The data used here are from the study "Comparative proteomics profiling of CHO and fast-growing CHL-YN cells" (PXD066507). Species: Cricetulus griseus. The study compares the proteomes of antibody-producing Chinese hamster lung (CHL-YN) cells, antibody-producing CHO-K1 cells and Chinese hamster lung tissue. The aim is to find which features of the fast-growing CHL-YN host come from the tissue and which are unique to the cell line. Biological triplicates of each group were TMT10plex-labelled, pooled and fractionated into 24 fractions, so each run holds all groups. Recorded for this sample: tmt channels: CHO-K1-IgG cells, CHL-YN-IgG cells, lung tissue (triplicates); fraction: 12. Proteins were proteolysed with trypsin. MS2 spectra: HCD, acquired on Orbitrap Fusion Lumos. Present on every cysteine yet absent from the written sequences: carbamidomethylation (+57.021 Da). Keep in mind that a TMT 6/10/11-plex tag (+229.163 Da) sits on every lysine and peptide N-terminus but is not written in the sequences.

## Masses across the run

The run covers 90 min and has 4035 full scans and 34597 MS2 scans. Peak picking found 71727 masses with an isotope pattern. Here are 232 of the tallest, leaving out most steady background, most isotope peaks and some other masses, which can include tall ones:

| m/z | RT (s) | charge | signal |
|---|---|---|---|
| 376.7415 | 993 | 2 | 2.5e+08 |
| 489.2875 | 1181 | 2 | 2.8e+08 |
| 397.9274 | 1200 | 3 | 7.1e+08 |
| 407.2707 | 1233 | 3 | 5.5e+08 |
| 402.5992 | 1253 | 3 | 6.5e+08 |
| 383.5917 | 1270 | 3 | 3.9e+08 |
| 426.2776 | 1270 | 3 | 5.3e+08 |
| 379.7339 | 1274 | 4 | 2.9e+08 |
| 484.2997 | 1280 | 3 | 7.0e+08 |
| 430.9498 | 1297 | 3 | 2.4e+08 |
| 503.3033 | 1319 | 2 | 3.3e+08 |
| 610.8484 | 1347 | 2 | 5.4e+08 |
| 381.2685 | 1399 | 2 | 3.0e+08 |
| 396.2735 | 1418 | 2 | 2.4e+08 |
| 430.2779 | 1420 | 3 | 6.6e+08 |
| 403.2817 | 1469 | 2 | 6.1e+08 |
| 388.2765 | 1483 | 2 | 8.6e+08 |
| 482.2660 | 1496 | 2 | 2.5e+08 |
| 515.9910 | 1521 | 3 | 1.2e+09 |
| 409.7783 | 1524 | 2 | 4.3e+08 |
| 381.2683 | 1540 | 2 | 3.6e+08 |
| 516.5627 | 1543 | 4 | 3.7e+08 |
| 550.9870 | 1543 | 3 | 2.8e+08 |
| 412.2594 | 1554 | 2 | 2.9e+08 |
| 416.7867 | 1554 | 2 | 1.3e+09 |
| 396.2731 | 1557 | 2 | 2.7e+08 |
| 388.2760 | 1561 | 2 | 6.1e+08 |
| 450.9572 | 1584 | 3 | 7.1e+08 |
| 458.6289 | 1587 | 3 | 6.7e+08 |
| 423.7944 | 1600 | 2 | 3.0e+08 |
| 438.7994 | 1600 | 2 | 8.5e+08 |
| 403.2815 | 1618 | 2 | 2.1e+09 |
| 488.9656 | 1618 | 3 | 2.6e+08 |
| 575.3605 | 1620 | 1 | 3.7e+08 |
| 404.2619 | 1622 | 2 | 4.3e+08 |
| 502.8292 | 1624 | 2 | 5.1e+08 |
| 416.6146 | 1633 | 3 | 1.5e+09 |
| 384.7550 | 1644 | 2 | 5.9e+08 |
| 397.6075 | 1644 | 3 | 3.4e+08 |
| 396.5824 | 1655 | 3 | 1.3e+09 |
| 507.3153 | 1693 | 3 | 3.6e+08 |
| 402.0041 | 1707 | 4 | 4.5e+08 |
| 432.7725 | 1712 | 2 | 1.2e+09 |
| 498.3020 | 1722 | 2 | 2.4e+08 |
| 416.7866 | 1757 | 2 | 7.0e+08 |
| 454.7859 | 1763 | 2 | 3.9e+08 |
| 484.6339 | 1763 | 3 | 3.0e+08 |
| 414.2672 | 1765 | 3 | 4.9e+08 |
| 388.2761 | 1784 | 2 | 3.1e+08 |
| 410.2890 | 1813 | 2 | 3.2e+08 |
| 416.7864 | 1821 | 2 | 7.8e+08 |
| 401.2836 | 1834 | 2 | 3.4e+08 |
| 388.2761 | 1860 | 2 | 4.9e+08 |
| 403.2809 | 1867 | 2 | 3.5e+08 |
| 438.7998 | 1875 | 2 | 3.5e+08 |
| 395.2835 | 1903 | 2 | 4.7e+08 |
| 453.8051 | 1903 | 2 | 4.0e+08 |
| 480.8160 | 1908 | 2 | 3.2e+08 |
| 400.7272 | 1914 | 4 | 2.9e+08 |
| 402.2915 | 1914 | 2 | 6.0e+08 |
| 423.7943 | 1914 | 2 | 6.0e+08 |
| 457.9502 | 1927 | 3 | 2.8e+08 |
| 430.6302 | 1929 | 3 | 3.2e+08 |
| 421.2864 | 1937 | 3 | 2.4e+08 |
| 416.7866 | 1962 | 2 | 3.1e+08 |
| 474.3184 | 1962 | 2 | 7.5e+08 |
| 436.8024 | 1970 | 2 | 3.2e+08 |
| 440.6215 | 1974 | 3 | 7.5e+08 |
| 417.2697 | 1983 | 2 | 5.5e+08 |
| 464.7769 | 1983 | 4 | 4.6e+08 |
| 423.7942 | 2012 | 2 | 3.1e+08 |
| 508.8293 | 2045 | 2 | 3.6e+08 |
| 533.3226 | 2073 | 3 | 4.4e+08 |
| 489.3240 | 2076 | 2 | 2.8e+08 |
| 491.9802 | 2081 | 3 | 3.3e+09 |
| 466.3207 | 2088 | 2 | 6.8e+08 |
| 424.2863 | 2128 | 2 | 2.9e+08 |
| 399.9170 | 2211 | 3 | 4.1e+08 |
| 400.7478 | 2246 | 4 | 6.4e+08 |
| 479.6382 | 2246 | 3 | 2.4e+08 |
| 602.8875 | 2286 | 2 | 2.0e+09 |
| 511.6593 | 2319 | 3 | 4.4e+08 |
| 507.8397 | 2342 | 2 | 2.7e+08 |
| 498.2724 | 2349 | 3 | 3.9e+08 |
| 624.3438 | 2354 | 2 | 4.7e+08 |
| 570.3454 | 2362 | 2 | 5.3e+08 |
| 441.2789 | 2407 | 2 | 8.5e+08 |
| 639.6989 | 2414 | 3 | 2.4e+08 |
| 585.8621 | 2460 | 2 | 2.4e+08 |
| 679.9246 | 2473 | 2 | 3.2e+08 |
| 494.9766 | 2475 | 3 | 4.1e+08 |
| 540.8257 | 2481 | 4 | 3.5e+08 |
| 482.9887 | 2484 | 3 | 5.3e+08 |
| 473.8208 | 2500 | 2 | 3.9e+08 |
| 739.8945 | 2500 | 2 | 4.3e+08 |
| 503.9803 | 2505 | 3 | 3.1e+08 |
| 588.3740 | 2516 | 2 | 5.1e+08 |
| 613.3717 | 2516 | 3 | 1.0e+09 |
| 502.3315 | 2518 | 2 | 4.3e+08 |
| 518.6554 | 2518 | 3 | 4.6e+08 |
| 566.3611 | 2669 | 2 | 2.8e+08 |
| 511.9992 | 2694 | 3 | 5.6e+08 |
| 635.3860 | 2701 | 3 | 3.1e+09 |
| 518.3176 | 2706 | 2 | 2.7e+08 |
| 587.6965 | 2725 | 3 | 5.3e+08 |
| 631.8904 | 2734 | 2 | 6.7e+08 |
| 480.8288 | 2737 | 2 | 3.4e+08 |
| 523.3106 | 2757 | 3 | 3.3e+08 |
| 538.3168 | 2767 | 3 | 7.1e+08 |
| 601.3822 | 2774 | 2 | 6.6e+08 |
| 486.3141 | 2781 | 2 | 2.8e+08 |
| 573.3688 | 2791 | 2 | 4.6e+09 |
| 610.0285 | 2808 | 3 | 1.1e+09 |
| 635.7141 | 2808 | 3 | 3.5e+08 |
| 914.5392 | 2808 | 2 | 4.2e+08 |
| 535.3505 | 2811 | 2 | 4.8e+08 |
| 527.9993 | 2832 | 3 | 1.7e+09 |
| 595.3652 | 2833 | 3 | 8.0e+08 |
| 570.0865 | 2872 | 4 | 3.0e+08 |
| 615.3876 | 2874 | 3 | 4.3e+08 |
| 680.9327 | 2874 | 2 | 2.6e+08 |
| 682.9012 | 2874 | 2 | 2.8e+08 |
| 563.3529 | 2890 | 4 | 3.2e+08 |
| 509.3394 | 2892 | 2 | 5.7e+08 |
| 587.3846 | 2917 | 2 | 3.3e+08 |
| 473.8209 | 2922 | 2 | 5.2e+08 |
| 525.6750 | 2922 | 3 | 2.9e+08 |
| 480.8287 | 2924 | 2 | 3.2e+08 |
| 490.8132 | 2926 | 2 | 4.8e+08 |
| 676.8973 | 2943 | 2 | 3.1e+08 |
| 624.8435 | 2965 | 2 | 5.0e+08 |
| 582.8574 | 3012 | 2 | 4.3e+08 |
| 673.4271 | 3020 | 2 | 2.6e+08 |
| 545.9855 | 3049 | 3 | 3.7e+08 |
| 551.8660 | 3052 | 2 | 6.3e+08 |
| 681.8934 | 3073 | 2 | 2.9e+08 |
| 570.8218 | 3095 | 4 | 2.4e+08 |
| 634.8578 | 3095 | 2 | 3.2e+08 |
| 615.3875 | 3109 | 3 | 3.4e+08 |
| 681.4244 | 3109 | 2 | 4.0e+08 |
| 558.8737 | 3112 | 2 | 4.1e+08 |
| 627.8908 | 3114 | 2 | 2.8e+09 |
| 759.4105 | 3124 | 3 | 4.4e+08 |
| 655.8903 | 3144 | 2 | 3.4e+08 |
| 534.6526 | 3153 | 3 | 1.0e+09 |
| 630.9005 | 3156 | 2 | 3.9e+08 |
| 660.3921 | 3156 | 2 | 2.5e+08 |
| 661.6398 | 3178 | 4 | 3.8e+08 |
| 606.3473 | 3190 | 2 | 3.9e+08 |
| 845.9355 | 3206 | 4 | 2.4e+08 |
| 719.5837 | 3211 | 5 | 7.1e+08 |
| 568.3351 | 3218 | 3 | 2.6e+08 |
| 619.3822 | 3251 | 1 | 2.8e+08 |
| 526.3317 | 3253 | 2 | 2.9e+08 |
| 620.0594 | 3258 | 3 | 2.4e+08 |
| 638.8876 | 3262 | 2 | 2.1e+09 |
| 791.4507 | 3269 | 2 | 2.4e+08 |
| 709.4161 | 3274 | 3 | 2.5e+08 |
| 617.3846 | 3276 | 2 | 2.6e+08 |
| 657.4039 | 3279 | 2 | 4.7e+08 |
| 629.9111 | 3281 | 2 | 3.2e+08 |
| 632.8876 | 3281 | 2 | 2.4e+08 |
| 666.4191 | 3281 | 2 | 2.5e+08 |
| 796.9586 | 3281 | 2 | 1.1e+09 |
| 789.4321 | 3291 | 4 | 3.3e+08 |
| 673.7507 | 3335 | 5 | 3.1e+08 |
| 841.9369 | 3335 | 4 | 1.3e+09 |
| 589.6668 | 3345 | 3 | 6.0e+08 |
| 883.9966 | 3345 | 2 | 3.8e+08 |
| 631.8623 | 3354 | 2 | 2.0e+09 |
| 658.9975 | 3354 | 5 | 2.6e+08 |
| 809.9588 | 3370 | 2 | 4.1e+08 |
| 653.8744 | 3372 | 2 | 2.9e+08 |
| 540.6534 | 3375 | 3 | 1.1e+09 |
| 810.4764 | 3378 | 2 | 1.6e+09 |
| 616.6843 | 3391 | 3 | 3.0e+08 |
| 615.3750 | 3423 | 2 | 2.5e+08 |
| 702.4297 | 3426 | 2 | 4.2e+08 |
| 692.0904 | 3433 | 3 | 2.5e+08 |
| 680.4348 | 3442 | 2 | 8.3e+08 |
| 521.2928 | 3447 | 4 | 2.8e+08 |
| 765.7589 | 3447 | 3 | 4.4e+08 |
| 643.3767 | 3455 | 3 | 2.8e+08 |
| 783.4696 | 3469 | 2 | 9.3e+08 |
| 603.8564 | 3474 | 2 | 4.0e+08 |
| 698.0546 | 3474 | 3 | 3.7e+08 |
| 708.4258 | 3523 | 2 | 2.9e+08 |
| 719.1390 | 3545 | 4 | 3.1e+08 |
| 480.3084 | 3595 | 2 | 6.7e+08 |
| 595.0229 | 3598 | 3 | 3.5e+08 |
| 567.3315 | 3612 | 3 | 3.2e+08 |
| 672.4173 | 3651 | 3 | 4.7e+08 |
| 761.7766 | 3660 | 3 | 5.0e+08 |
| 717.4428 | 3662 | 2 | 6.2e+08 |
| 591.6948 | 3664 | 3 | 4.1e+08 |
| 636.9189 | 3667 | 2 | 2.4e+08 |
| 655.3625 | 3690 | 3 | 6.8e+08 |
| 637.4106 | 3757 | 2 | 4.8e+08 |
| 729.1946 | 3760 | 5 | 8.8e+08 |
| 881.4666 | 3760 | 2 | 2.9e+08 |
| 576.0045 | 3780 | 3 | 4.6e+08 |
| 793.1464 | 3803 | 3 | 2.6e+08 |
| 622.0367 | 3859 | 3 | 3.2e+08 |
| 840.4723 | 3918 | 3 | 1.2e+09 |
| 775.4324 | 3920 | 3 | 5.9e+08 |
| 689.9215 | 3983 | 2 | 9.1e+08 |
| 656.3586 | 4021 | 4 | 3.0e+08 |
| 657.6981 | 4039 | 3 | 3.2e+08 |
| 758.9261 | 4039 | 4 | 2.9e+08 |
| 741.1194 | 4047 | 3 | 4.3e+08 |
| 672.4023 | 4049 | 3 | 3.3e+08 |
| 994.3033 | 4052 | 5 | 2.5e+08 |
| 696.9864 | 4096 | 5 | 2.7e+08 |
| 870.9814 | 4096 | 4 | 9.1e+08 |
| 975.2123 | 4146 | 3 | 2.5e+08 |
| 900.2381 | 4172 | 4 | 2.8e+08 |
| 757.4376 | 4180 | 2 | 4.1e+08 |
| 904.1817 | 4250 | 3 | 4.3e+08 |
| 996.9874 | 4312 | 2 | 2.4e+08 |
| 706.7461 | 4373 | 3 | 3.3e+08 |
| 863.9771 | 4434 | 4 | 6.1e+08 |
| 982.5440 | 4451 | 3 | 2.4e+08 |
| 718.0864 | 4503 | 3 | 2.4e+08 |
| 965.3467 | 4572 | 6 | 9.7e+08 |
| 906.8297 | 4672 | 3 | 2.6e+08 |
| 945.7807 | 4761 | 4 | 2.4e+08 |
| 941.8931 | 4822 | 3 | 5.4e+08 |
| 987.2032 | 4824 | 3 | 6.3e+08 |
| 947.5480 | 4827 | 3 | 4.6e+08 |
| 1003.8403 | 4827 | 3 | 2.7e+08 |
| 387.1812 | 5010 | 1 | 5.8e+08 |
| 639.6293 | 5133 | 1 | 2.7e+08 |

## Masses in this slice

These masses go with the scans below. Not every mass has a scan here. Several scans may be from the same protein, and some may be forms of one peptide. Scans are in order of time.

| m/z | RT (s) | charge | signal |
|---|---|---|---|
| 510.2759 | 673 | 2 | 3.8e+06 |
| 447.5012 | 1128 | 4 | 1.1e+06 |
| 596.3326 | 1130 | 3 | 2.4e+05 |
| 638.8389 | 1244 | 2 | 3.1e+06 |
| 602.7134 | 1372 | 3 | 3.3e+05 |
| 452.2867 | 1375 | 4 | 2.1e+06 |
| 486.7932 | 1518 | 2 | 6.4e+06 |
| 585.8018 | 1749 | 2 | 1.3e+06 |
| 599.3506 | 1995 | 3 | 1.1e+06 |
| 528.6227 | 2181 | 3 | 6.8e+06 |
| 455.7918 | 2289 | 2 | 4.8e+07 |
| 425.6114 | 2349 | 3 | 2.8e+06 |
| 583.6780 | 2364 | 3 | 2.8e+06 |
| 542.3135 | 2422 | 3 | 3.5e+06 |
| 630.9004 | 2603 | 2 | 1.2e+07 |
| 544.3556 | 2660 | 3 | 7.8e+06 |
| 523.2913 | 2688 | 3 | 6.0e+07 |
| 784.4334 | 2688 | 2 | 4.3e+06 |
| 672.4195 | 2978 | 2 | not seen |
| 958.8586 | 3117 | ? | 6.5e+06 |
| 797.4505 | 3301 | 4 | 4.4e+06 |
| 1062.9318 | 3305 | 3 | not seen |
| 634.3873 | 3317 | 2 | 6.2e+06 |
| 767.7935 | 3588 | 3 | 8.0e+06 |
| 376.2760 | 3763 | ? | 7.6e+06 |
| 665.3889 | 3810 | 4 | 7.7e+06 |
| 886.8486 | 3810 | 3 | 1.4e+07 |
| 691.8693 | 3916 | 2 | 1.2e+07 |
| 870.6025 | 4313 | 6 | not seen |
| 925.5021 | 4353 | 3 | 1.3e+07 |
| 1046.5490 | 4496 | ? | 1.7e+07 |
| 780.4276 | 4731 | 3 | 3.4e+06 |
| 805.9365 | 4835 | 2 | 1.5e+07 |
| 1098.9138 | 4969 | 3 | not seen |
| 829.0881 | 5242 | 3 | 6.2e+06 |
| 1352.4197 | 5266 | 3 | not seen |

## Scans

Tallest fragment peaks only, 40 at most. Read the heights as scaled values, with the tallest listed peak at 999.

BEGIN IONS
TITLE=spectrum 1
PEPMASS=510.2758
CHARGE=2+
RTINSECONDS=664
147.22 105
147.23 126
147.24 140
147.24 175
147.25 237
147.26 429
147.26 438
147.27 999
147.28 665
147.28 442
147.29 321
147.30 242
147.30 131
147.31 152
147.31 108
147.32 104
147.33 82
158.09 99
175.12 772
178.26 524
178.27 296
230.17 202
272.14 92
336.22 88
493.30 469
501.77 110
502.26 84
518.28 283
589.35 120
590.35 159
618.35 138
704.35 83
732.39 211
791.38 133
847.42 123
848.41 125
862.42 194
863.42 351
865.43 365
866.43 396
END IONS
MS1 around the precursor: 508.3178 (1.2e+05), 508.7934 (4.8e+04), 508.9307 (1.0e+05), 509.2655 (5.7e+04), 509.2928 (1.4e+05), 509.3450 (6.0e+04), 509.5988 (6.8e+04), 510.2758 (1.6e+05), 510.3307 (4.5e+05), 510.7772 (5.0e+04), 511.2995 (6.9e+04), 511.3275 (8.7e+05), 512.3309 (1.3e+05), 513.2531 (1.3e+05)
Top hit: SGSGVNNR, probability 0.90
Marked peaks:
175.12  y1
502.26  y4
518.28  b4
158.09  y1-NH3
272.14  y2-NH3
230.17  intact tag

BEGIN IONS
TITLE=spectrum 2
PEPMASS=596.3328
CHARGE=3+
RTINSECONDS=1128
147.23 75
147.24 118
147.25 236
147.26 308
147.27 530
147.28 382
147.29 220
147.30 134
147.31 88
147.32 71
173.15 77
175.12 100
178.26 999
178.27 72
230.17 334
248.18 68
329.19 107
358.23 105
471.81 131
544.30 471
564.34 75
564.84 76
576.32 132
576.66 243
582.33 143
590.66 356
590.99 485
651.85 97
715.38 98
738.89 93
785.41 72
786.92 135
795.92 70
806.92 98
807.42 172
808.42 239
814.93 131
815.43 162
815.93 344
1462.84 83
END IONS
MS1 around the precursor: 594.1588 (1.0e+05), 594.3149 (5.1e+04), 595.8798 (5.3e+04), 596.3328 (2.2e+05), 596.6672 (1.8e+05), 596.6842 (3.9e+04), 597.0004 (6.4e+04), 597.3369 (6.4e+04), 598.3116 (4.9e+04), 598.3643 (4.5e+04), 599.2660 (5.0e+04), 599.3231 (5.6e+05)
Top hit: QAEKEEERGPR, probability 0.90
Marked peaks:
175.12  y1
329.19  y3
715.38  y10²⁺
358.23  b1
651.85  b7²⁺
590.66  precursor-NH3³⁺
230.17  intact tag
590.99  precursor-NH3³⁺ M+1

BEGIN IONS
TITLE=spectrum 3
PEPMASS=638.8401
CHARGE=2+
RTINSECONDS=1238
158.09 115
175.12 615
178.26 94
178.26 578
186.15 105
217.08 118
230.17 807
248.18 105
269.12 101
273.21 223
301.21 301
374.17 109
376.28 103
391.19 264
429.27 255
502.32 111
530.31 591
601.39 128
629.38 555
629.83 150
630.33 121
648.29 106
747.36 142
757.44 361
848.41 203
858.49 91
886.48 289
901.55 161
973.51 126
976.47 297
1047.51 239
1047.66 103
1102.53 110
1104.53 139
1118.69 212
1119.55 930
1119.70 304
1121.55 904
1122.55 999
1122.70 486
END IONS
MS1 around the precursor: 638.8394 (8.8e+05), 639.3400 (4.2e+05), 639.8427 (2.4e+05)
Top hit: AQTVQESER, probability 0.99
Marked peaks:
175.12  y1
391.19  y3
648.29  y5
747.36  y6
848.41  y7
976.47  y8
301.21  b1
429.27  b2
530.31  b3
629.38  b4
757.44  b5
886.48  b6
973.51  b7
158.09  y1-NH3
374.17  y3-NH3
273.21  a1
502.32  a3
601.39  a4
858.49  a6
629.83  precursor-H2O²⁺
630.33  precursor-NH3²⁺
217.08  internal ES
230.17  intact tag

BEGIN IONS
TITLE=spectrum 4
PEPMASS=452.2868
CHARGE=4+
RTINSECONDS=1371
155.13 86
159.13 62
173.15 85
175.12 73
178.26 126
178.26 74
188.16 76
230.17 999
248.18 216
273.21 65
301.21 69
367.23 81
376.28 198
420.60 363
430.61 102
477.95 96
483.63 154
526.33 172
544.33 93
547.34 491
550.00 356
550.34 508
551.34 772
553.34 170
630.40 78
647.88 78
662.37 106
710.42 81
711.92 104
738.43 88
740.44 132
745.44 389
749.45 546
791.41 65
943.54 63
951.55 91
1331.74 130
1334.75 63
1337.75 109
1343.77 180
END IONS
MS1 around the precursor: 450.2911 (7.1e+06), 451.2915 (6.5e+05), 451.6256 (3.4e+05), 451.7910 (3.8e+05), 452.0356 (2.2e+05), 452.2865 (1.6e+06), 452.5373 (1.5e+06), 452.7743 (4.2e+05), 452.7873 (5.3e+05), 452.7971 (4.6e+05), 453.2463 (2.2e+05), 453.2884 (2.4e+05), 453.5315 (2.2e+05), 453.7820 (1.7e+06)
Top hit: AKKEDGNK, probability 0.99
Marked peaks:
376.28  y1
547.34  y3
662.37  y4
791.41  y5
301.21  b1
630.40  b5²⁺
420.60  b5³⁺
273.21  a1
230.17  intact tag

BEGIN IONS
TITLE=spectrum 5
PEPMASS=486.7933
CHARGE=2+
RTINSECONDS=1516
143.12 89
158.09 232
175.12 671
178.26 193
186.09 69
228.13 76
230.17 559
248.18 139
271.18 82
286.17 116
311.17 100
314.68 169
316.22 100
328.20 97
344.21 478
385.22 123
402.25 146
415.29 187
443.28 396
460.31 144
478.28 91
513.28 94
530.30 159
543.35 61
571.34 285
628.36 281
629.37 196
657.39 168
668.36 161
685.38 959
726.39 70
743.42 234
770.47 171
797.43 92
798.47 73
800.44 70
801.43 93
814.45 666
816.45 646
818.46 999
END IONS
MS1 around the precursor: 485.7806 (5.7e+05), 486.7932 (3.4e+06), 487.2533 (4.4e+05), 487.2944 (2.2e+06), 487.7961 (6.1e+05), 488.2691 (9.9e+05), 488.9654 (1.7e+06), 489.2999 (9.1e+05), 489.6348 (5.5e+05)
Top hit: NVQGGIR, probability 0.99
Marked peaks:
175.12  y1
402.25  y4
530.30  y5
629.37  y6
344.21  b1
443.28  b2
571.34  b3
628.36  b4
685.38  b5
798.47  b6
158.09  y1-NH3
271.18  y2-NH3
328.20  y3-NH3
385.22  y4-NH3
513.28  y5-NH3
668.36  b5-NH3
316.22  a1
415.29  a2
543.35  a3
657.39  a5
770.47  a6
478.28  precursor-NH3²⁺
186.09  internal QG
228.13  internal VQ
230.17  intact tag

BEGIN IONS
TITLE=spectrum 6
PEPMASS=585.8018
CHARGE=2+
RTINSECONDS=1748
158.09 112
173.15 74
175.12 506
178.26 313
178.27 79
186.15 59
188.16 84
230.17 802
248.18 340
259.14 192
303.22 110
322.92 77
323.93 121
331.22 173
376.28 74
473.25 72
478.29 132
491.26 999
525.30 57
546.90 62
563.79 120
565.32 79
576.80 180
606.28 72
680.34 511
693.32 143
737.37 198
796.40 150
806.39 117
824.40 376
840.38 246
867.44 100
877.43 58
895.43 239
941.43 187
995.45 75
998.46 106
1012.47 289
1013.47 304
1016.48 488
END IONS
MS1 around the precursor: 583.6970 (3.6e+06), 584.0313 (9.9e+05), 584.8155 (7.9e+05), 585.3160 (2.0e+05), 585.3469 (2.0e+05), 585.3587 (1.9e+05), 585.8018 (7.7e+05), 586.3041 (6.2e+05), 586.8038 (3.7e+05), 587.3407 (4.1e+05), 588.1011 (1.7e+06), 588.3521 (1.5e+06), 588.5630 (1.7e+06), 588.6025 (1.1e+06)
Top hit: TFSDGSATR, probability 0.99
Marked peaks:
175.12  y1
491.26  y5
606.28  y6
693.32  y7
840.38  y8
331.22  b1
478.29  b2
565.32  b3
680.34  b4
737.37  b5
824.40  b6
895.43  b7
158.09  y1-NH3
259.14  y2-NH3
473.25  y5-H2O
806.39  b6-H2O
877.43  b7-H2O
303.22  a1
796.40  a6
867.44  a7
576.80  precursor-H2O²⁺
230.17  intact tag

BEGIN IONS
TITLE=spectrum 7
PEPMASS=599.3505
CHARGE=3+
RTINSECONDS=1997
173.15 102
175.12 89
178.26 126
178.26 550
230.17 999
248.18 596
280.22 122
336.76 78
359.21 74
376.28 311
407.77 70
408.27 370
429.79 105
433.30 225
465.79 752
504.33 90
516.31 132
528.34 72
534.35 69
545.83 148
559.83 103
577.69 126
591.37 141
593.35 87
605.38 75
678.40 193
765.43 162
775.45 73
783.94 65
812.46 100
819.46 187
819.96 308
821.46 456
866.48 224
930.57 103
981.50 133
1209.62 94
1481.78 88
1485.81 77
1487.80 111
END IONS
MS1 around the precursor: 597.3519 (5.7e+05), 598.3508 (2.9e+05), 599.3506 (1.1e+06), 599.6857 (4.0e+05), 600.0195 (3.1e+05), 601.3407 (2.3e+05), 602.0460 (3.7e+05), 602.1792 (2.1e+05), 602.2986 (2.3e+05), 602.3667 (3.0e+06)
Top hit: KLDDTSSGTGK, probability 0.99
Marked peaks:
376.28  y1
433.30  y2
534.35  y3
591.37  y4
678.40  y5
765.43  y6
866.48  y7
981.50  y8
1209.62  y10
408.27  b3²⁺
930.57  b4
465.79  b4²⁺
516.31  b5²⁺
559.83  b6²⁺
593.35  precursor-H2O³⁺
230.17  intact tag

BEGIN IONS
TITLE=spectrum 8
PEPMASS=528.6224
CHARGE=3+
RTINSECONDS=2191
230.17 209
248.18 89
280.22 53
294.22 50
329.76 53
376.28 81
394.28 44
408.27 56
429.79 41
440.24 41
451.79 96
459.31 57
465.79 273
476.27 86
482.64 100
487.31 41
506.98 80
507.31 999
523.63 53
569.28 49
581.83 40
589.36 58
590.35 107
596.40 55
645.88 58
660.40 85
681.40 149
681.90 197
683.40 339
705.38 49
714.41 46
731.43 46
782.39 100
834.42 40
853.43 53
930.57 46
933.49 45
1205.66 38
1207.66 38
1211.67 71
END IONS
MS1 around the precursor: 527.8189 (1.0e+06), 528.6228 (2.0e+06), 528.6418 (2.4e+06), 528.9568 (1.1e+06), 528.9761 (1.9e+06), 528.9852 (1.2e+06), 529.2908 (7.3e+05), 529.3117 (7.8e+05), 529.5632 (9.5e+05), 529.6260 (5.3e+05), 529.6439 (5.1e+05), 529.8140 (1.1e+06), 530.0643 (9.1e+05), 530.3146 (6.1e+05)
Top hit: M[+15.9949]VLAAAGGVEHQR, probability 0.90
Marked peaks:
440.24  y3
569.28  y4
782.39  y7
853.43  y8
1207.66  y12
476.27  b2
589.36  b3
660.40  b4
731.43  b5
705.38  b12²⁺
596.40  b4-CH4SO
230.17  intact tag

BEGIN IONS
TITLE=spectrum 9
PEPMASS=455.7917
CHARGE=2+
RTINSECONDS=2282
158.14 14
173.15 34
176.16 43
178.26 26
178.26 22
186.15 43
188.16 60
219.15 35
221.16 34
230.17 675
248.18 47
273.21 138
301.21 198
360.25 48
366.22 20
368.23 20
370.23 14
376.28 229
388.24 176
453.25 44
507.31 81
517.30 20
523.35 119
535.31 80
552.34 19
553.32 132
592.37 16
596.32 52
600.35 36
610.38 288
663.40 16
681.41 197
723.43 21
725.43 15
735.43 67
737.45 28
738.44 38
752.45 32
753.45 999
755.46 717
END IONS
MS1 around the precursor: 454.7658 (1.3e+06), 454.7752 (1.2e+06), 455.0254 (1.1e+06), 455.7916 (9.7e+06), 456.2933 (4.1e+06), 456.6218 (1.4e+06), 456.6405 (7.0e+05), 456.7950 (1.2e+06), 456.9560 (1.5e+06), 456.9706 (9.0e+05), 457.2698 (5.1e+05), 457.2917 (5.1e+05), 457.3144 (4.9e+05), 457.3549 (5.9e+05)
Top hit: no confident match

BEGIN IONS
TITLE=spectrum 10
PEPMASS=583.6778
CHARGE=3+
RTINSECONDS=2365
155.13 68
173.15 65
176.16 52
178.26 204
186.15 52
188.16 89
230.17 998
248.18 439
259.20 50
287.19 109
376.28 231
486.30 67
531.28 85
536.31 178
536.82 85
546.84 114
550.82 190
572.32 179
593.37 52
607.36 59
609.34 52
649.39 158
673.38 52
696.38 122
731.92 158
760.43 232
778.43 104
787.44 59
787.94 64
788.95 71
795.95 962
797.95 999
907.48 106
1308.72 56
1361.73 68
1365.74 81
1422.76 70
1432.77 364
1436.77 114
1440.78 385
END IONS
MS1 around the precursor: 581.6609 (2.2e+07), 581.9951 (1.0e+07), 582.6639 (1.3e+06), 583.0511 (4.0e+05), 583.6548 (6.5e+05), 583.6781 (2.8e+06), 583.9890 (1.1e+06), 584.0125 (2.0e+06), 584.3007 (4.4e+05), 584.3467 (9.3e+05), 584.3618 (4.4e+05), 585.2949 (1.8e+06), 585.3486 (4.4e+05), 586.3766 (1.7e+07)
Top hit: GPTKEELCK, probability 0.99
Marked peaks:
376.28  y1
536.31  y2
649.39  y3
778.43  y4
907.48  y5
731.92  y8²⁺
287.19  b1
486.30  b5²⁺
550.82  b6²⁺
607.36  b7²⁺
259.20  a1
230.17  intact tag

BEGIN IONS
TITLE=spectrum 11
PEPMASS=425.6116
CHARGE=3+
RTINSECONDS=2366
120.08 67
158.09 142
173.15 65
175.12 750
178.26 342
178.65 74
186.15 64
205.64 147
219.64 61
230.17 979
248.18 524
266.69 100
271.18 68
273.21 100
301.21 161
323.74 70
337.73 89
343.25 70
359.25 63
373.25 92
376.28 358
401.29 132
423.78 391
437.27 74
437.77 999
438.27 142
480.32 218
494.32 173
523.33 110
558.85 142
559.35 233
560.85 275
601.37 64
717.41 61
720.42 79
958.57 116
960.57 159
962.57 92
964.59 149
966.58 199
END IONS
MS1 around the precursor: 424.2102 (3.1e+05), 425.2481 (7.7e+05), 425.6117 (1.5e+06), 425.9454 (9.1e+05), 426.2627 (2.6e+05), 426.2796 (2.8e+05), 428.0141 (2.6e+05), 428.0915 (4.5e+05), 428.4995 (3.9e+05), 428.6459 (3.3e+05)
Top hit: SKAELLR, probability 0.99
Marked peaks:
175.12  y1
401.29  y3
601.37  y5
337.73  b2²⁺
373.25  b3²⁺
437.77  b4²⁺
494.32  b5²⁺
158.09  y1-NH3
271.18  y2-NH3
230.17  intact tag

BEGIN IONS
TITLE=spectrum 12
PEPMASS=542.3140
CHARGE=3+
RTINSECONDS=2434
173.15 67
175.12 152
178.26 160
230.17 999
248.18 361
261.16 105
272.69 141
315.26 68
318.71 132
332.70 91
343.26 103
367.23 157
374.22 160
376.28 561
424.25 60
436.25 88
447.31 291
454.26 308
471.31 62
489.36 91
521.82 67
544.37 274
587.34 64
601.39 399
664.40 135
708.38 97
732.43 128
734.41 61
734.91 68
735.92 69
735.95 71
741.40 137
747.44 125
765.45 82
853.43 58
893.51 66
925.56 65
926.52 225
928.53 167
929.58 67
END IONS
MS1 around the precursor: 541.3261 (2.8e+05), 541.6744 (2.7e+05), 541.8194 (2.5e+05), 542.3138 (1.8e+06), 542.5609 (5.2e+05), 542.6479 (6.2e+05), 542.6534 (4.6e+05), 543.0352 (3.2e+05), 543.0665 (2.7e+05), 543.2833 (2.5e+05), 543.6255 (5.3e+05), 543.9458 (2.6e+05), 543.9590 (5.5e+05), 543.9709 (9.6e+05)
Top hit: HSPLTQMGPAK, probability 0.99
Marked peaks:
376.28  y1
447.31  y2
544.37  y3
272.69  y3²⁺
601.39  y4
732.43  y5
367.23  b1
454.26  b2
664.40  b4
332.70  b4²⁺
765.45  b5
893.51  b6
436.25  b2-H2O
747.44  b5-H2O
374.22  b5-H2O²⁺
230.17  intact tag

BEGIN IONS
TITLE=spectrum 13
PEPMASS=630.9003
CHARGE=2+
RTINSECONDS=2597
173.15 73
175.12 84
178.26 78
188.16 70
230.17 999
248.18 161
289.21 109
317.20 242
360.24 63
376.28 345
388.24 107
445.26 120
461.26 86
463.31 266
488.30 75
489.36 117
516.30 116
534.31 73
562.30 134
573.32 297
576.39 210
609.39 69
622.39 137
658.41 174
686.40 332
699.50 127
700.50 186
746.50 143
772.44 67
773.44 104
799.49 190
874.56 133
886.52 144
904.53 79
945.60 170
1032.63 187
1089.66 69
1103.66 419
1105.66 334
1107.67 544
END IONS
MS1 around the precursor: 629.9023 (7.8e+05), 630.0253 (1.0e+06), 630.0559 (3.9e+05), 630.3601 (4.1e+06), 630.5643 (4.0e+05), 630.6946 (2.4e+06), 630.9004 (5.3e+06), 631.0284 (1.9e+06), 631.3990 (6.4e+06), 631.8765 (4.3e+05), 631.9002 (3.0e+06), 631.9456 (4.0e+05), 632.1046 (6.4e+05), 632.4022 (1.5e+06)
Top hit: SGSTPILK, probability 0.99
Marked peaks:
376.28  y1
489.36  y2
699.50  y4
317.20  b1
461.26  b3
562.30  b4
772.44  b6
289.21  a1
534.31  a4
230.17  intact tag

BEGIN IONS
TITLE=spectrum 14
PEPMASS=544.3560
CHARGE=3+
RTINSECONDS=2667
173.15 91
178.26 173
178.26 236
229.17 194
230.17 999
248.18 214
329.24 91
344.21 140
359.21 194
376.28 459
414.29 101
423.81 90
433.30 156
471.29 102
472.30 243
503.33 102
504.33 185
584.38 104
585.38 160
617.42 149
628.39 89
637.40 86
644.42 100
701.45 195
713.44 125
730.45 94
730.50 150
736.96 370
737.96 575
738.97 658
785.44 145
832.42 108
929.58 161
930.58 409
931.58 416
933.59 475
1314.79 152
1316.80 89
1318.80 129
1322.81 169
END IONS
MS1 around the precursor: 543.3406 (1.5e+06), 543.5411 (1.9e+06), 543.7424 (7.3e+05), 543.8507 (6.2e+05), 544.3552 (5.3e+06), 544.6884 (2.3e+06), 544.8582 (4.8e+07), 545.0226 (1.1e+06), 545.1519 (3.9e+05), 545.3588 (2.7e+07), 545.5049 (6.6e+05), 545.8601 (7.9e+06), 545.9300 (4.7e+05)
Top hit: NAQLELKK, probability 0.90
Marked peaks:
376.28  y1
423.81  y3²⁺
644.42  y7²⁺
344.21  b1
785.44  b5
628.39  b7²⁺
230.17  intact tag

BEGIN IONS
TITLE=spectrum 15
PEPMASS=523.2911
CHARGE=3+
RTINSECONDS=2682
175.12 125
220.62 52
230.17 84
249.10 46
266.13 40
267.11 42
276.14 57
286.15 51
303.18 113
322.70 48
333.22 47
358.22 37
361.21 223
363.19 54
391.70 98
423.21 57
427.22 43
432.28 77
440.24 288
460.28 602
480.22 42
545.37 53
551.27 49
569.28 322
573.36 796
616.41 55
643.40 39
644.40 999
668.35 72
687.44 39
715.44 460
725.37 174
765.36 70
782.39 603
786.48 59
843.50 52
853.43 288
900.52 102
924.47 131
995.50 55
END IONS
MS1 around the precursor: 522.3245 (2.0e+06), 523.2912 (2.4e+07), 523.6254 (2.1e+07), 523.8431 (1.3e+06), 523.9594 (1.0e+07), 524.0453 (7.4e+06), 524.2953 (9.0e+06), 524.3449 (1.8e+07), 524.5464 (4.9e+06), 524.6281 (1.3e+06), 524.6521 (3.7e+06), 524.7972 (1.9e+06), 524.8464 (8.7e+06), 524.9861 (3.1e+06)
Compared with scan 8, the neutral mass is about 15.99 Da lighter. Recurring here: that scan's y3, y4, y7 and y8. Shifted by that mass: that scan's b2 to 460.28, b3 to 573.36, b4 to 644.40, b5 to 715.44.
Top hit: MVLAAAGGVEHQR, probability 0.99
Marked peaks:
175.12  y1
303.18  y2
440.24  y3
220.62  y3²⁺
569.28  y4
668.35  y5
725.37  y6
363.19  y6²⁺
782.39  y7
391.70  y7²⁺
853.43  y8
427.22  y8²⁺
924.47  y9
995.50  y10
361.21  b1
460.28  b2
573.36  b3
644.40  b4
715.44  b5
786.48  b6
843.50  b7
900.52  b8
286.15  y2-NH3
423.21  y3-NH3
551.27  y4-H2O
276.14  y4-H2O²⁺
765.36  y7-NH3
333.22  a1
432.28  a2
545.37  a3
616.41  a4
687.44  a5
249.10  internal EH-H2O
266.13  internal HQ
267.11  internal EH
230.17  intact tag

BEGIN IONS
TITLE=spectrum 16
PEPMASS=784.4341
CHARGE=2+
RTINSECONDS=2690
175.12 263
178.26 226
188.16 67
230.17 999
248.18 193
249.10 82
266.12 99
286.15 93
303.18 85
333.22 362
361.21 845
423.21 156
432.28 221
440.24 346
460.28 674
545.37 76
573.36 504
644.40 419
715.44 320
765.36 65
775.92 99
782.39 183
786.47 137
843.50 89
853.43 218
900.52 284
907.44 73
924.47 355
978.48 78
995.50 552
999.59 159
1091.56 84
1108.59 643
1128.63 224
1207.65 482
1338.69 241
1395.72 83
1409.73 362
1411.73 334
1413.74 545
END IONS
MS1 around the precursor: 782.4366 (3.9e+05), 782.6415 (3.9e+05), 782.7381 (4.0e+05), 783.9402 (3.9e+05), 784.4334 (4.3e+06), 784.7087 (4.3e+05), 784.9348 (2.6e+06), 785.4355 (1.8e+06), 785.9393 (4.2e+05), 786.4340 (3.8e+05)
The same neutral mass as scan 15, at another charge and at about the same time. Shared peaks include scan 15's b8, y1, y2, y3, y7, y8, y9 and y10.
Top hit: MVLAAAGGVEHQR, probability 0.99
Marked peaks:
175.12  y1
303.18  y2
440.24  y3
782.39  y7
853.43  y8
924.47  y9
995.50  y10
1108.59  y11
1207.65  y12
361.21  b1
460.28  b2
573.36  b3
644.40  b4
715.44  b5
786.47  b6
843.50  b7
900.52  b8
999.59  b9
1128.63  b10
286.15  y2-NH3
423.21  y3-NH3
765.36  y7-NH3
907.44  y9-NH3
978.48  y10-NH3
1091.56  y11-NH3
333.22  a1
432.28  a2
545.37  a3
775.92  precursor-NH3²⁺
266.12  internal HQ
230.17  intact tag

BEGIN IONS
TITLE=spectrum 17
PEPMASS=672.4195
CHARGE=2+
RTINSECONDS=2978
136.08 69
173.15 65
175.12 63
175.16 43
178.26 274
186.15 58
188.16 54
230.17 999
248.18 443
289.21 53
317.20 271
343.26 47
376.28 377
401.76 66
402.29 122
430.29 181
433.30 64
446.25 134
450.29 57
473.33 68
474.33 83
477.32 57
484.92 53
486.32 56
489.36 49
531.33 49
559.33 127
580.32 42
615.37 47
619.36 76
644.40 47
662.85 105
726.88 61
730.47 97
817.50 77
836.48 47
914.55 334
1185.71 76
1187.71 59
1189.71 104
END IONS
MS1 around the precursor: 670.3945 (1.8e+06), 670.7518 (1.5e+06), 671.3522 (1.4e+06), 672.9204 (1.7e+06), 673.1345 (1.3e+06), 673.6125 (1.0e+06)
Top hit: SLPSGPSLK, probability 0.99
Marked peaks:
376.28  y1
489.36  y2
730.47  y5
817.50  y6
914.55  y7
317.20  b1
430.29  b2
289.21  a1
402.29  a2
230.17  intact tag

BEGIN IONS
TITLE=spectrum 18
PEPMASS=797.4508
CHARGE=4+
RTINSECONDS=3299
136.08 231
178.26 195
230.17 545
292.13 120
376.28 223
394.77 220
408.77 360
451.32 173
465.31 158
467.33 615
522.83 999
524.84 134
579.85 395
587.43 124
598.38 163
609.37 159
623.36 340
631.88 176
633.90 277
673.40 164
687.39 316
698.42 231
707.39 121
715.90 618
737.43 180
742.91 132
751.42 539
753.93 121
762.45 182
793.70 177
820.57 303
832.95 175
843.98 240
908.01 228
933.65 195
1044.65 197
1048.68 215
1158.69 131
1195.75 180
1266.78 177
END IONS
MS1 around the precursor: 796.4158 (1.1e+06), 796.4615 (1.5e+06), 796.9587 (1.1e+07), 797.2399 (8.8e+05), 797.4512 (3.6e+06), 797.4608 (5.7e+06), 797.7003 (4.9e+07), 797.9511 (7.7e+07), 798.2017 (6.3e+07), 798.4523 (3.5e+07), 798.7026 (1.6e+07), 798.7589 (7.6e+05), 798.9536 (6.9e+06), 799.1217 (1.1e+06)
Top hit: KQTIDNSQGAYQEAFNISKK, probability 0.99
Marked peaks:
376.28  y1
820.57  y3
933.65  y4
467.33  y4²⁺
587.43  b1
408.77  b3²⁺
465.31  b4²⁺
1044.65  b5
522.83  b5²⁺
1158.69  b6
579.85  b6²⁺
623.36  b7²⁺
687.39  b8²⁺
715.90  b9²⁺
751.42  b10²⁺
832.95  b11²⁺
707.39  b9-NH3²⁺
742.91  b10-NH3²⁺
292.13  internal YQ
136.08  immonium Y
230.17  intact tag

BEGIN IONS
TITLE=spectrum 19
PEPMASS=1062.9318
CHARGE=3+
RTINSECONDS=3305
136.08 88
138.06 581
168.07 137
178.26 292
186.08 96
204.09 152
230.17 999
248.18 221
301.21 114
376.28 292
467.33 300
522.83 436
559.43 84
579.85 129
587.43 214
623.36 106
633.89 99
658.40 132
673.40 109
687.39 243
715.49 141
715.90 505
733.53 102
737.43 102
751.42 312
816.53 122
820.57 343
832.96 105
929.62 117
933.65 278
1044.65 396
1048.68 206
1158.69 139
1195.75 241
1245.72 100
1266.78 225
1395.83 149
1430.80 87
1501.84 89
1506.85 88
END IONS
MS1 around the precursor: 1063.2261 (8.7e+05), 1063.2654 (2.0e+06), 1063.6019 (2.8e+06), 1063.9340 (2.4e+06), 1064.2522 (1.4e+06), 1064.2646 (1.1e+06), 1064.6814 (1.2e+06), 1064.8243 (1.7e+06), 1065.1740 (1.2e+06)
The same neutral mass as scan 18, at another charge and at about the same time. Shared peaks include that scan's b8²⁺, b9²⁺, b10²⁺, b11²⁺, y1, y3, y4 and y4²⁺.
Top hit: KQTIDNSQGAYQEAFNISKK, probability 0.99
Marked peaks:
376.28  y1
733.53  y2
820.57  y3
933.65  y4
467.33  y4²⁺
587.43  b1
715.49  b2
816.53  b3
929.62  b4
1044.65  b5
522.83  b5²⁺
1158.69  b6
579.85  b6²⁺
1245.72  b7
623.36  b7²⁺
687.39  b8²⁺
1430.80  b9
715.90  b9²⁺
1501.84  b10
751.42  b10²⁺
832.96  b11²⁺
559.43  a1
136.08  immonium Y
230.17  intact tag

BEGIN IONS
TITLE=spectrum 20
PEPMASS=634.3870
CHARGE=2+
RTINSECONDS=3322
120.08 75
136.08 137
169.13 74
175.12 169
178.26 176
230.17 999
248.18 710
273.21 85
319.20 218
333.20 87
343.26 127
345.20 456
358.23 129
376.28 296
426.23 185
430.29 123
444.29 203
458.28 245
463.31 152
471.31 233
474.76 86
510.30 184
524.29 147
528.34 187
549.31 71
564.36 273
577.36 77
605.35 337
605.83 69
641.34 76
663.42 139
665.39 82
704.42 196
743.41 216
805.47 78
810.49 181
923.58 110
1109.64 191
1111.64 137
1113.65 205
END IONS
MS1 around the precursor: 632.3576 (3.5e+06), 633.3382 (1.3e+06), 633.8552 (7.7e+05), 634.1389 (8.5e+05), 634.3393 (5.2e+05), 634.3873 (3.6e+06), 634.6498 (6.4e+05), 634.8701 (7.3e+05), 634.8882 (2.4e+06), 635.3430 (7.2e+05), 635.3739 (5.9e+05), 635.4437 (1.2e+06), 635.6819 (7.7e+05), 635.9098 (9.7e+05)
Top hit: DIFVTSK, probability 0.99
Marked peaks:
376.28  y1
463.31  y2
564.36  y3
663.42  y4
810.49  y5
923.58  y6
345.20  b1
458.28  b2
605.35  b3
704.42  b4
805.47  b5
430.29  a2
577.36  a3
120.08  immonium F
230.17  intact tag

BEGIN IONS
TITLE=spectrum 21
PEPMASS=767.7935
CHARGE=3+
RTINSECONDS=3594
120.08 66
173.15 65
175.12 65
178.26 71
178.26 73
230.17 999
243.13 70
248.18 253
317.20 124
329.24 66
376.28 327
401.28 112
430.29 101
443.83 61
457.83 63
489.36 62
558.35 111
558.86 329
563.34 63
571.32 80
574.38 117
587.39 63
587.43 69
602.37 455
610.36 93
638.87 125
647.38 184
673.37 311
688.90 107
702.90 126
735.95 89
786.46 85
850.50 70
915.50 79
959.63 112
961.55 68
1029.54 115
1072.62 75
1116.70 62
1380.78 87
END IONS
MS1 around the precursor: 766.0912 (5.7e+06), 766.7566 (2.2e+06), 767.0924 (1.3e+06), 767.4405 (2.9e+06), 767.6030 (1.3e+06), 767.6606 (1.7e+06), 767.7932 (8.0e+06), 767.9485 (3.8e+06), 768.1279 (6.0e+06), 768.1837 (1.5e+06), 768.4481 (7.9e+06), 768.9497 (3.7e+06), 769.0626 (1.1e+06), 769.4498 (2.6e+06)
Top hit: SIQDIENVTLKPEK, probability 0.99
Marked peaks:
376.28  y1
602.37  y3
959.63  y4
587.39  y6²⁺
317.20  b1
430.29  b2
558.35  b3
673.37  b4
786.46  b5
915.50  b6
1029.54  b7
850.50  b11²⁺
230.17  intact tag

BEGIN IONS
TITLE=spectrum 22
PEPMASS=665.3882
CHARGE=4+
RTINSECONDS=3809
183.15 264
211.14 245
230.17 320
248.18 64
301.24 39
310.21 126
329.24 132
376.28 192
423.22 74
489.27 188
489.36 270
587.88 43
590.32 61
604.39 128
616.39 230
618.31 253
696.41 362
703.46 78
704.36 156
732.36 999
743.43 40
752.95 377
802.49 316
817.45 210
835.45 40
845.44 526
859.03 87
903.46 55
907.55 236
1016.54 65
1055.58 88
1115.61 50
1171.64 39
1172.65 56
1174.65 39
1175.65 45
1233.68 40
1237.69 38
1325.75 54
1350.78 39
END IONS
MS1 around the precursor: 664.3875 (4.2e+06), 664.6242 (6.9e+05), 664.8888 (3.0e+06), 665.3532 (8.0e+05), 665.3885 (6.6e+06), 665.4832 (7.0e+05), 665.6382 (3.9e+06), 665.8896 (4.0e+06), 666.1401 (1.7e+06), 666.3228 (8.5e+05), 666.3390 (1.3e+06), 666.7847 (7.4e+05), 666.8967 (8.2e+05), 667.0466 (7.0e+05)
Top hit: VCENIPIVLCGNKVDIK, probability 0.99
Marked peaks:
376.28  y1
489.36  y2
604.39  y3
703.46  y4
587.88  y6²⁺
616.39  y7²⁺
696.41  y8²⁺
752.95  y9²⁺
802.49  y10²⁺
859.03  y11²⁺
907.55  y12²⁺
329.24  b1
489.27  b2
618.31  b3
732.36  b4
845.44  b5
1055.58  b7
301.24  a1
590.32  a3
704.36  a4
817.45  a5
183.15  internal IP-CO
211.14  internal IP
310.21  internal PIV
230.17  intact tag

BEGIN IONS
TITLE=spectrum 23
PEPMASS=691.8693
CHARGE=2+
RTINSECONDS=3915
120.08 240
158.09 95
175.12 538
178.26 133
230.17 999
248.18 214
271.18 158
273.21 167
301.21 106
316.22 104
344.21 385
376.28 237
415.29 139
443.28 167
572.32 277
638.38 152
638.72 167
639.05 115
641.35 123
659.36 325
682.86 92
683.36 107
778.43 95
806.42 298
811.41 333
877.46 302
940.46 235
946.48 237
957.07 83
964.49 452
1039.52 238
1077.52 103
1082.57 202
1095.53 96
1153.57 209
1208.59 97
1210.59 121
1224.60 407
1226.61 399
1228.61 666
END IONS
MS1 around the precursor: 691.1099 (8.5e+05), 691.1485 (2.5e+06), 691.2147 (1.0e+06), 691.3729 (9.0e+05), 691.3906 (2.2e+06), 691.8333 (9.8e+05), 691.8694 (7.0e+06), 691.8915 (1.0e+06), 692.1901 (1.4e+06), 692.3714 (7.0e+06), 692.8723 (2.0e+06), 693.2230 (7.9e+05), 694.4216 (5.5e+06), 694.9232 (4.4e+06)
Top hit: NVESFASMLR, probability 0.99
Marked peaks:
175.12  y1
811.41  y7
940.46  y8
1039.52  y9
344.21  b1
443.28  b2
572.32  b3
659.36  b4
806.42  b5
877.46  b6
964.49  b7
1095.53  b8
158.09  y1-NH3
271.18  y2-NH3
641.35  b4-H2O
946.48  b7-H2O
1077.52  b8-H2O
316.22  a1
415.29  a2
778.43  a5
682.86  precursor-H2O²⁺
683.36  precursor-NH3²⁺
120.08  immonium F
230.17  intact tag

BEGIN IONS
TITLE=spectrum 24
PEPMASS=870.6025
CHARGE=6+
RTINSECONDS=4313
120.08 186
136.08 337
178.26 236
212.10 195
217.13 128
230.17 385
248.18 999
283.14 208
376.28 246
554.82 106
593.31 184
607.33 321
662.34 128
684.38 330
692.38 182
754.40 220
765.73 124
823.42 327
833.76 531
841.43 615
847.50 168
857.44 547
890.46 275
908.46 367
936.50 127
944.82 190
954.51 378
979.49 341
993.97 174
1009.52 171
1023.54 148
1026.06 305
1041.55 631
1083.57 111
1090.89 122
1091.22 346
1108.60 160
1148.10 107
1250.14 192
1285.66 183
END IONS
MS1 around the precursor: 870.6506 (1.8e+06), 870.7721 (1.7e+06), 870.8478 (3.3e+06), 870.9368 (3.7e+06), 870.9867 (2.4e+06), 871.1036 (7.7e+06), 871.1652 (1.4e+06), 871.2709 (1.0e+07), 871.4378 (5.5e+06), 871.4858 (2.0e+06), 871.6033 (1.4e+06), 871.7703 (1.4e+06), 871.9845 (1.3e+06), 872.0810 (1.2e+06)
Top hit: none found

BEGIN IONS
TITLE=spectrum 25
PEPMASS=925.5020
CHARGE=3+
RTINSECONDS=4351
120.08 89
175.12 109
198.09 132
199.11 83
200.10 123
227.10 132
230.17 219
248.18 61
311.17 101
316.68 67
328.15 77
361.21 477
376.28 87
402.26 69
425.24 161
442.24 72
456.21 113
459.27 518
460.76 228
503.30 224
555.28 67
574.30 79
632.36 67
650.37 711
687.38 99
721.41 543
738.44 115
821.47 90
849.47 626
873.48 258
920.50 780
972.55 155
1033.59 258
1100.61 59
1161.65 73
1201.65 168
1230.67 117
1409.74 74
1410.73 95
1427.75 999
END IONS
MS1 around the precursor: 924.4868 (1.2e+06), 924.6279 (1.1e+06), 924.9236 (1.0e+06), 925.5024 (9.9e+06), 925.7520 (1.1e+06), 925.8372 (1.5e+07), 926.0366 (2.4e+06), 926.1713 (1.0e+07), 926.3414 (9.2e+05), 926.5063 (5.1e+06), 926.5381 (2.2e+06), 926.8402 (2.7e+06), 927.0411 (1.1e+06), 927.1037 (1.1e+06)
Top hit: TATFAQALQSVPETQVSVLDNGLR, probability 0.99
Marked peaks:
175.12  y1
459.27  y4
574.30  y5
687.38  y6
873.48  y8
972.55  y9
1100.61  y10
1201.65  y11
1427.75  y13
402.26  b2
503.30  b3
650.37  b4
721.41  b5
849.47  b6
920.50  b7
1033.59  b8
1161.65  b9
442.24  y4-NH3
1409.74  y13-H2O
1410.73  y13-NH3
632.36  b4-H2O
1230.67  b10-H2O
821.47  a6
199.11  internal PE-CO
200.10  internal AQ
227.10  internal PE
328.15  internal PET
456.21  internal PETQ
555.28  internal PETQV
120.08  immonium F
230.17  intact tag

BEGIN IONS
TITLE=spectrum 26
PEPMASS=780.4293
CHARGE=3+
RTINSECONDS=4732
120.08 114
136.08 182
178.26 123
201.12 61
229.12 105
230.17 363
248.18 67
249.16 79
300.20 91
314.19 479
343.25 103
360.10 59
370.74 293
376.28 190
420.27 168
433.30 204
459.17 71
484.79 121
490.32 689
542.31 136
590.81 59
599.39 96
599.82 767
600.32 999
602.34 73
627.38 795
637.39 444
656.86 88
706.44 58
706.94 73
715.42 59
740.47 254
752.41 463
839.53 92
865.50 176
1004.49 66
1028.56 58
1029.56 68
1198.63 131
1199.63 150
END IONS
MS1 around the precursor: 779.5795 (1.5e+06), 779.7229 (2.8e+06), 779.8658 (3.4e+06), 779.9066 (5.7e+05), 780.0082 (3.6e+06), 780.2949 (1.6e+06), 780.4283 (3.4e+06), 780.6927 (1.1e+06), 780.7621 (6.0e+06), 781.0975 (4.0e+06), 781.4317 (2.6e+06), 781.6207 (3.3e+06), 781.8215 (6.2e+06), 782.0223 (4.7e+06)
Top hit: IFHIVEDDLYIDFGGK, probability 0.99
Marked peaks:
376.28  y1
433.30  y2
637.39  y4
752.41  y5
865.50  y6
1028.56  y7
343.25  b1
490.32  b2
627.38  b3
314.19  b3²⁺
740.47  b4
370.74  b4²⁺
839.53  b5
420.27  b5²⁺
484.79  b6²⁺
542.31  b7²⁺
1198.63  b8
599.82  b8²⁺
590.81  b8-H2O²⁺
599.39  a3
201.12  internal VE-CO
229.12  internal VE
360.10  internal EDD
459.17  internal VEDD
120.08  immonium F
136.08  immonium Y
230.17  intact tag
600.32  b8²⁺ M+1
1029.56  y7 M+1
1199.63  b8 M+1

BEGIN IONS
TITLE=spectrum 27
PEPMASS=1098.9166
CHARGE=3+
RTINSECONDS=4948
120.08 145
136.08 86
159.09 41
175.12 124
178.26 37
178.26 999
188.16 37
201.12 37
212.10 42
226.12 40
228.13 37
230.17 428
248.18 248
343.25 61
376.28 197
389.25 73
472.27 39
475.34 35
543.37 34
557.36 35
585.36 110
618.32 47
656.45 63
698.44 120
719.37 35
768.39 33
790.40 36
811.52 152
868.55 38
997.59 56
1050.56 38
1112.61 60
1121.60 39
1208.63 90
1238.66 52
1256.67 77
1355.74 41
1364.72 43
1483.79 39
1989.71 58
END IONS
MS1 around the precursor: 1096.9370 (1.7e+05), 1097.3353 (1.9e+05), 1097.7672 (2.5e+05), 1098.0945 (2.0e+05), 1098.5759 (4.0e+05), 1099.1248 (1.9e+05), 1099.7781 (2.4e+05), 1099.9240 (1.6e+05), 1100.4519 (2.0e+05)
Top hit: AGNILLGEDGSVQIADFGVSAFLATGGDITR via the M+1 peak, probability 0.99
Marked peaks:
175.12  y1
389.25  y3
618.32  y6
719.37  y7
790.40  y8
1050.56  y10
1121.60  y11
1208.63  y12
1364.72  y14
472.27  b3
585.36  b4
698.44  b5
811.52  b6
868.55  b7
997.59  b8
1112.61  b9
1256.67  b11
1355.74  b12
1483.79  b13
1238.66  b11-H2O
557.36  a4
120.08  immonium F
230.17  intact tag

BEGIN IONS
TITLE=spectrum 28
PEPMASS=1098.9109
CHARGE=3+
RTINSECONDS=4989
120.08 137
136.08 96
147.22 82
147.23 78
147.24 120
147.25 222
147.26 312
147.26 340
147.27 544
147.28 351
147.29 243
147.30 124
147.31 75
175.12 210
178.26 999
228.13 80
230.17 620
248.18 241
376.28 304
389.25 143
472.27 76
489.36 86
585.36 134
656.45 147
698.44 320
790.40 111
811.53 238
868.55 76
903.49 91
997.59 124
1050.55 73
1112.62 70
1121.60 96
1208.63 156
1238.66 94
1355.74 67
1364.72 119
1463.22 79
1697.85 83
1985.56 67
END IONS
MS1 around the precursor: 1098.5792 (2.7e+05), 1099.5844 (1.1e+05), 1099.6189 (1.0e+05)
Top hit: AGNILLGEDGSVQIADFGVSAFLATGGDITR via the M+1 peak, probability 0.90; AGNILLGEDGSVQ[+0.9840]IADFGVSAFLATGGDITR, probability 0.05
A deamidated peptide is hard to tell from a heavier isotope of the unmodified one.
Marked peaks for the leading candidate:
175.12  y1
389.25  y3
790.40  y8
903.49  y9
1050.55  y10
1121.60  y11
1208.63  y12
1364.72  y14
1697.85  y17
472.27  b3
585.36  b4
698.44  b5
811.53  b6
868.55  b7
997.59  b8
1112.62  b9
1355.74  b12
1238.66  b11-H2O
120.08  immonium F
230.17  intact tag

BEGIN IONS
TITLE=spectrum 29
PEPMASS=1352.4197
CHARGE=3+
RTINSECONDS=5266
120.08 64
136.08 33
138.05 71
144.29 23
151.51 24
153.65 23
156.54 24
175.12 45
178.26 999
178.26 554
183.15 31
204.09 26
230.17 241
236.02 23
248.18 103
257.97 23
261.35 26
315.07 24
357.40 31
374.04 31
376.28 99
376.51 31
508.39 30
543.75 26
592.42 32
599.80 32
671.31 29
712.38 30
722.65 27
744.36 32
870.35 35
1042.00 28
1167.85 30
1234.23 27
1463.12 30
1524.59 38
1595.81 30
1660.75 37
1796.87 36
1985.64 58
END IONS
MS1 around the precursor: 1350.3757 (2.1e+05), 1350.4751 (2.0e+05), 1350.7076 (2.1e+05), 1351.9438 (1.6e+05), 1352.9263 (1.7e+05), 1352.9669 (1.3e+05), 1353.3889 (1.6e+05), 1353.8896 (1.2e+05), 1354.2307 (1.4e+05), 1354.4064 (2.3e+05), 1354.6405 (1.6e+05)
Top hit: not identified

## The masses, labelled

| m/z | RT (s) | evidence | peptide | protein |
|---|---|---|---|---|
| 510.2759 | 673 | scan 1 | SGSGVNNR | GOSR1 |
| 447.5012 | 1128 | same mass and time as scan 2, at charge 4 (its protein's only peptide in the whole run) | QAEKEEERGPR | Clp1 (rests on one peptide) |
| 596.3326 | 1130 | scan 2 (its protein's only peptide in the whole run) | QAEKEEERGPR | Clp1 (rests on one peptide) |
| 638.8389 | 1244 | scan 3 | AQTVQESER | Phldb1 |
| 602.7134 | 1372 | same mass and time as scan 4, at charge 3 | AKKEDGNK | Dnajc7 |
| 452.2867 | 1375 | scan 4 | AKKEDGNK | Dnajc7 |
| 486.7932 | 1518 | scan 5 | NVQGGIR | Polr1b |
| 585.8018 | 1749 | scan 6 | TFSDGSATR | Phldb1 |
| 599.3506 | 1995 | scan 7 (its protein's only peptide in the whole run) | KLDDTSSGTGK | Cbx8 (rests on one peptide) |
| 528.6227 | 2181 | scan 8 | M[+15.9949]VLAAAGGVEHQR | Solute carrier family 26 member 6-like protein (A0A061I4F6) |
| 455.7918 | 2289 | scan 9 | not assigned | - |
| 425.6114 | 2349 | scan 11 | SKAELLR | Phldb1 |
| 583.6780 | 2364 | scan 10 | GPTKEELCK | Niban2 |
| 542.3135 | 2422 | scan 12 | HSPLTQMGPAK | Tumor protein D52 (G3HVP4) |
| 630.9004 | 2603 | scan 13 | SGSTPILK | Niban2 |
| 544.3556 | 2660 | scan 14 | NAQLELKK | Dnajc7 |
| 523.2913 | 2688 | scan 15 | MVLAAAGGVEHQR | Solute carrier family 26 member 6-like protein (A0A061I4F6) |
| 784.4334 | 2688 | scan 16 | MVLAAAGGVEHQR | Solute carrier family 26 member 6-like protein (A0A061I4F6) |
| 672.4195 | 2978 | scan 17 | SLPSGPSLK | Polr1b |
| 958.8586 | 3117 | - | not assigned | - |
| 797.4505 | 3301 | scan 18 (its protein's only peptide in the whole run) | KQTIDNSQGAYQEAFNISKK | 14-3-3 domain-containing protein (A0A8C2QEL0) (rests on one peptide) |
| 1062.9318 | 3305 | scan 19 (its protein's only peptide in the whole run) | KQTIDNSQGAYQEAFNISKK | 14-3-3 domain-containing protein (A0A8C2QEL0) (rests on one peptide) |
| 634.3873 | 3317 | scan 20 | DIFVTSK | Lrp1 |
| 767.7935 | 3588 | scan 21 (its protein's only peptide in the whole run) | SIQDIENVTLKPEK | Calcrl (rests on one peptide) |
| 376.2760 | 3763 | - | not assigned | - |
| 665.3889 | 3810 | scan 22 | VCENIPIVLCGNKVDIK | Ran |
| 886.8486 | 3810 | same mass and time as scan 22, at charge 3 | VCENIPIVLCGNKVDIK | Ran |
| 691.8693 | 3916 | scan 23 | NVESFASMLR | Tumor protein D52 (G3HVP4) |
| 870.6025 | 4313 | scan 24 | not assigned | - |
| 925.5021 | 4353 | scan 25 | TATFAQALQSVPETQVSVLDNGLR | Solute carrier family 26 member 6-like protein (A0A061I4F6) |
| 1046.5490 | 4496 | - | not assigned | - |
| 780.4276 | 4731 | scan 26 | IFHIVEDDLYIDFGGK | Tumor protein D52 (G3HVP4) |
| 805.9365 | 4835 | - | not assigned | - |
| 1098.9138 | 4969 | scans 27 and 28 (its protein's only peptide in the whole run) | AGNILLGEDGSVQIADFGVSAFLATGGDITR via the M+1 peak | Oxsr1 (rests on one peptide) |
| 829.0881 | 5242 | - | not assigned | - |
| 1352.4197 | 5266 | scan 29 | not assigned | - |

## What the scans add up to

- Scans 3, 6 and 11: 3 peptides of Pleckstrin homology-like domain family B member 1 (Phldb1, A0A8C2N012). These scans cover residues 429-437, 837-843 and 864-872 of its 1449 residues.
- Scans 4 and 14: 2 peptides of DnaJ homolog subfamily C member 7 (Dnajc7, A0A8C2MY28). These scans cover residues 258-265 and 369-376 of its 494 residues.
- Scans 5 and 17: 2 peptides of DNA-directed RNA polymerase subunit beta (Polr1b, A0A8C2M4S2). These scans cover residues 9-17 and 1030-1036 of its 1135 residues.
- Scans 8, 15, 16 and 25: 2 peptides of Solute carrier family 26 member 6-like protein (H671_4g13293, A0A061I4F6). These scans cover residues 916-939 and 1081-1093 of its 1332 residues.
- Scans 10 and 13: 2 peptides of Niban apoptosis regulator 2 (Niban2, A0A8C2M9G1). These scans cover residues 146-153 and 459-467 of its 748 residues.
- Scans 12, 23 and 26: 3 peptides of Tumor protein D52 (I79_015034, G3HVP4). These scans cover residues 189-209 and 217-232 of its 245 residues.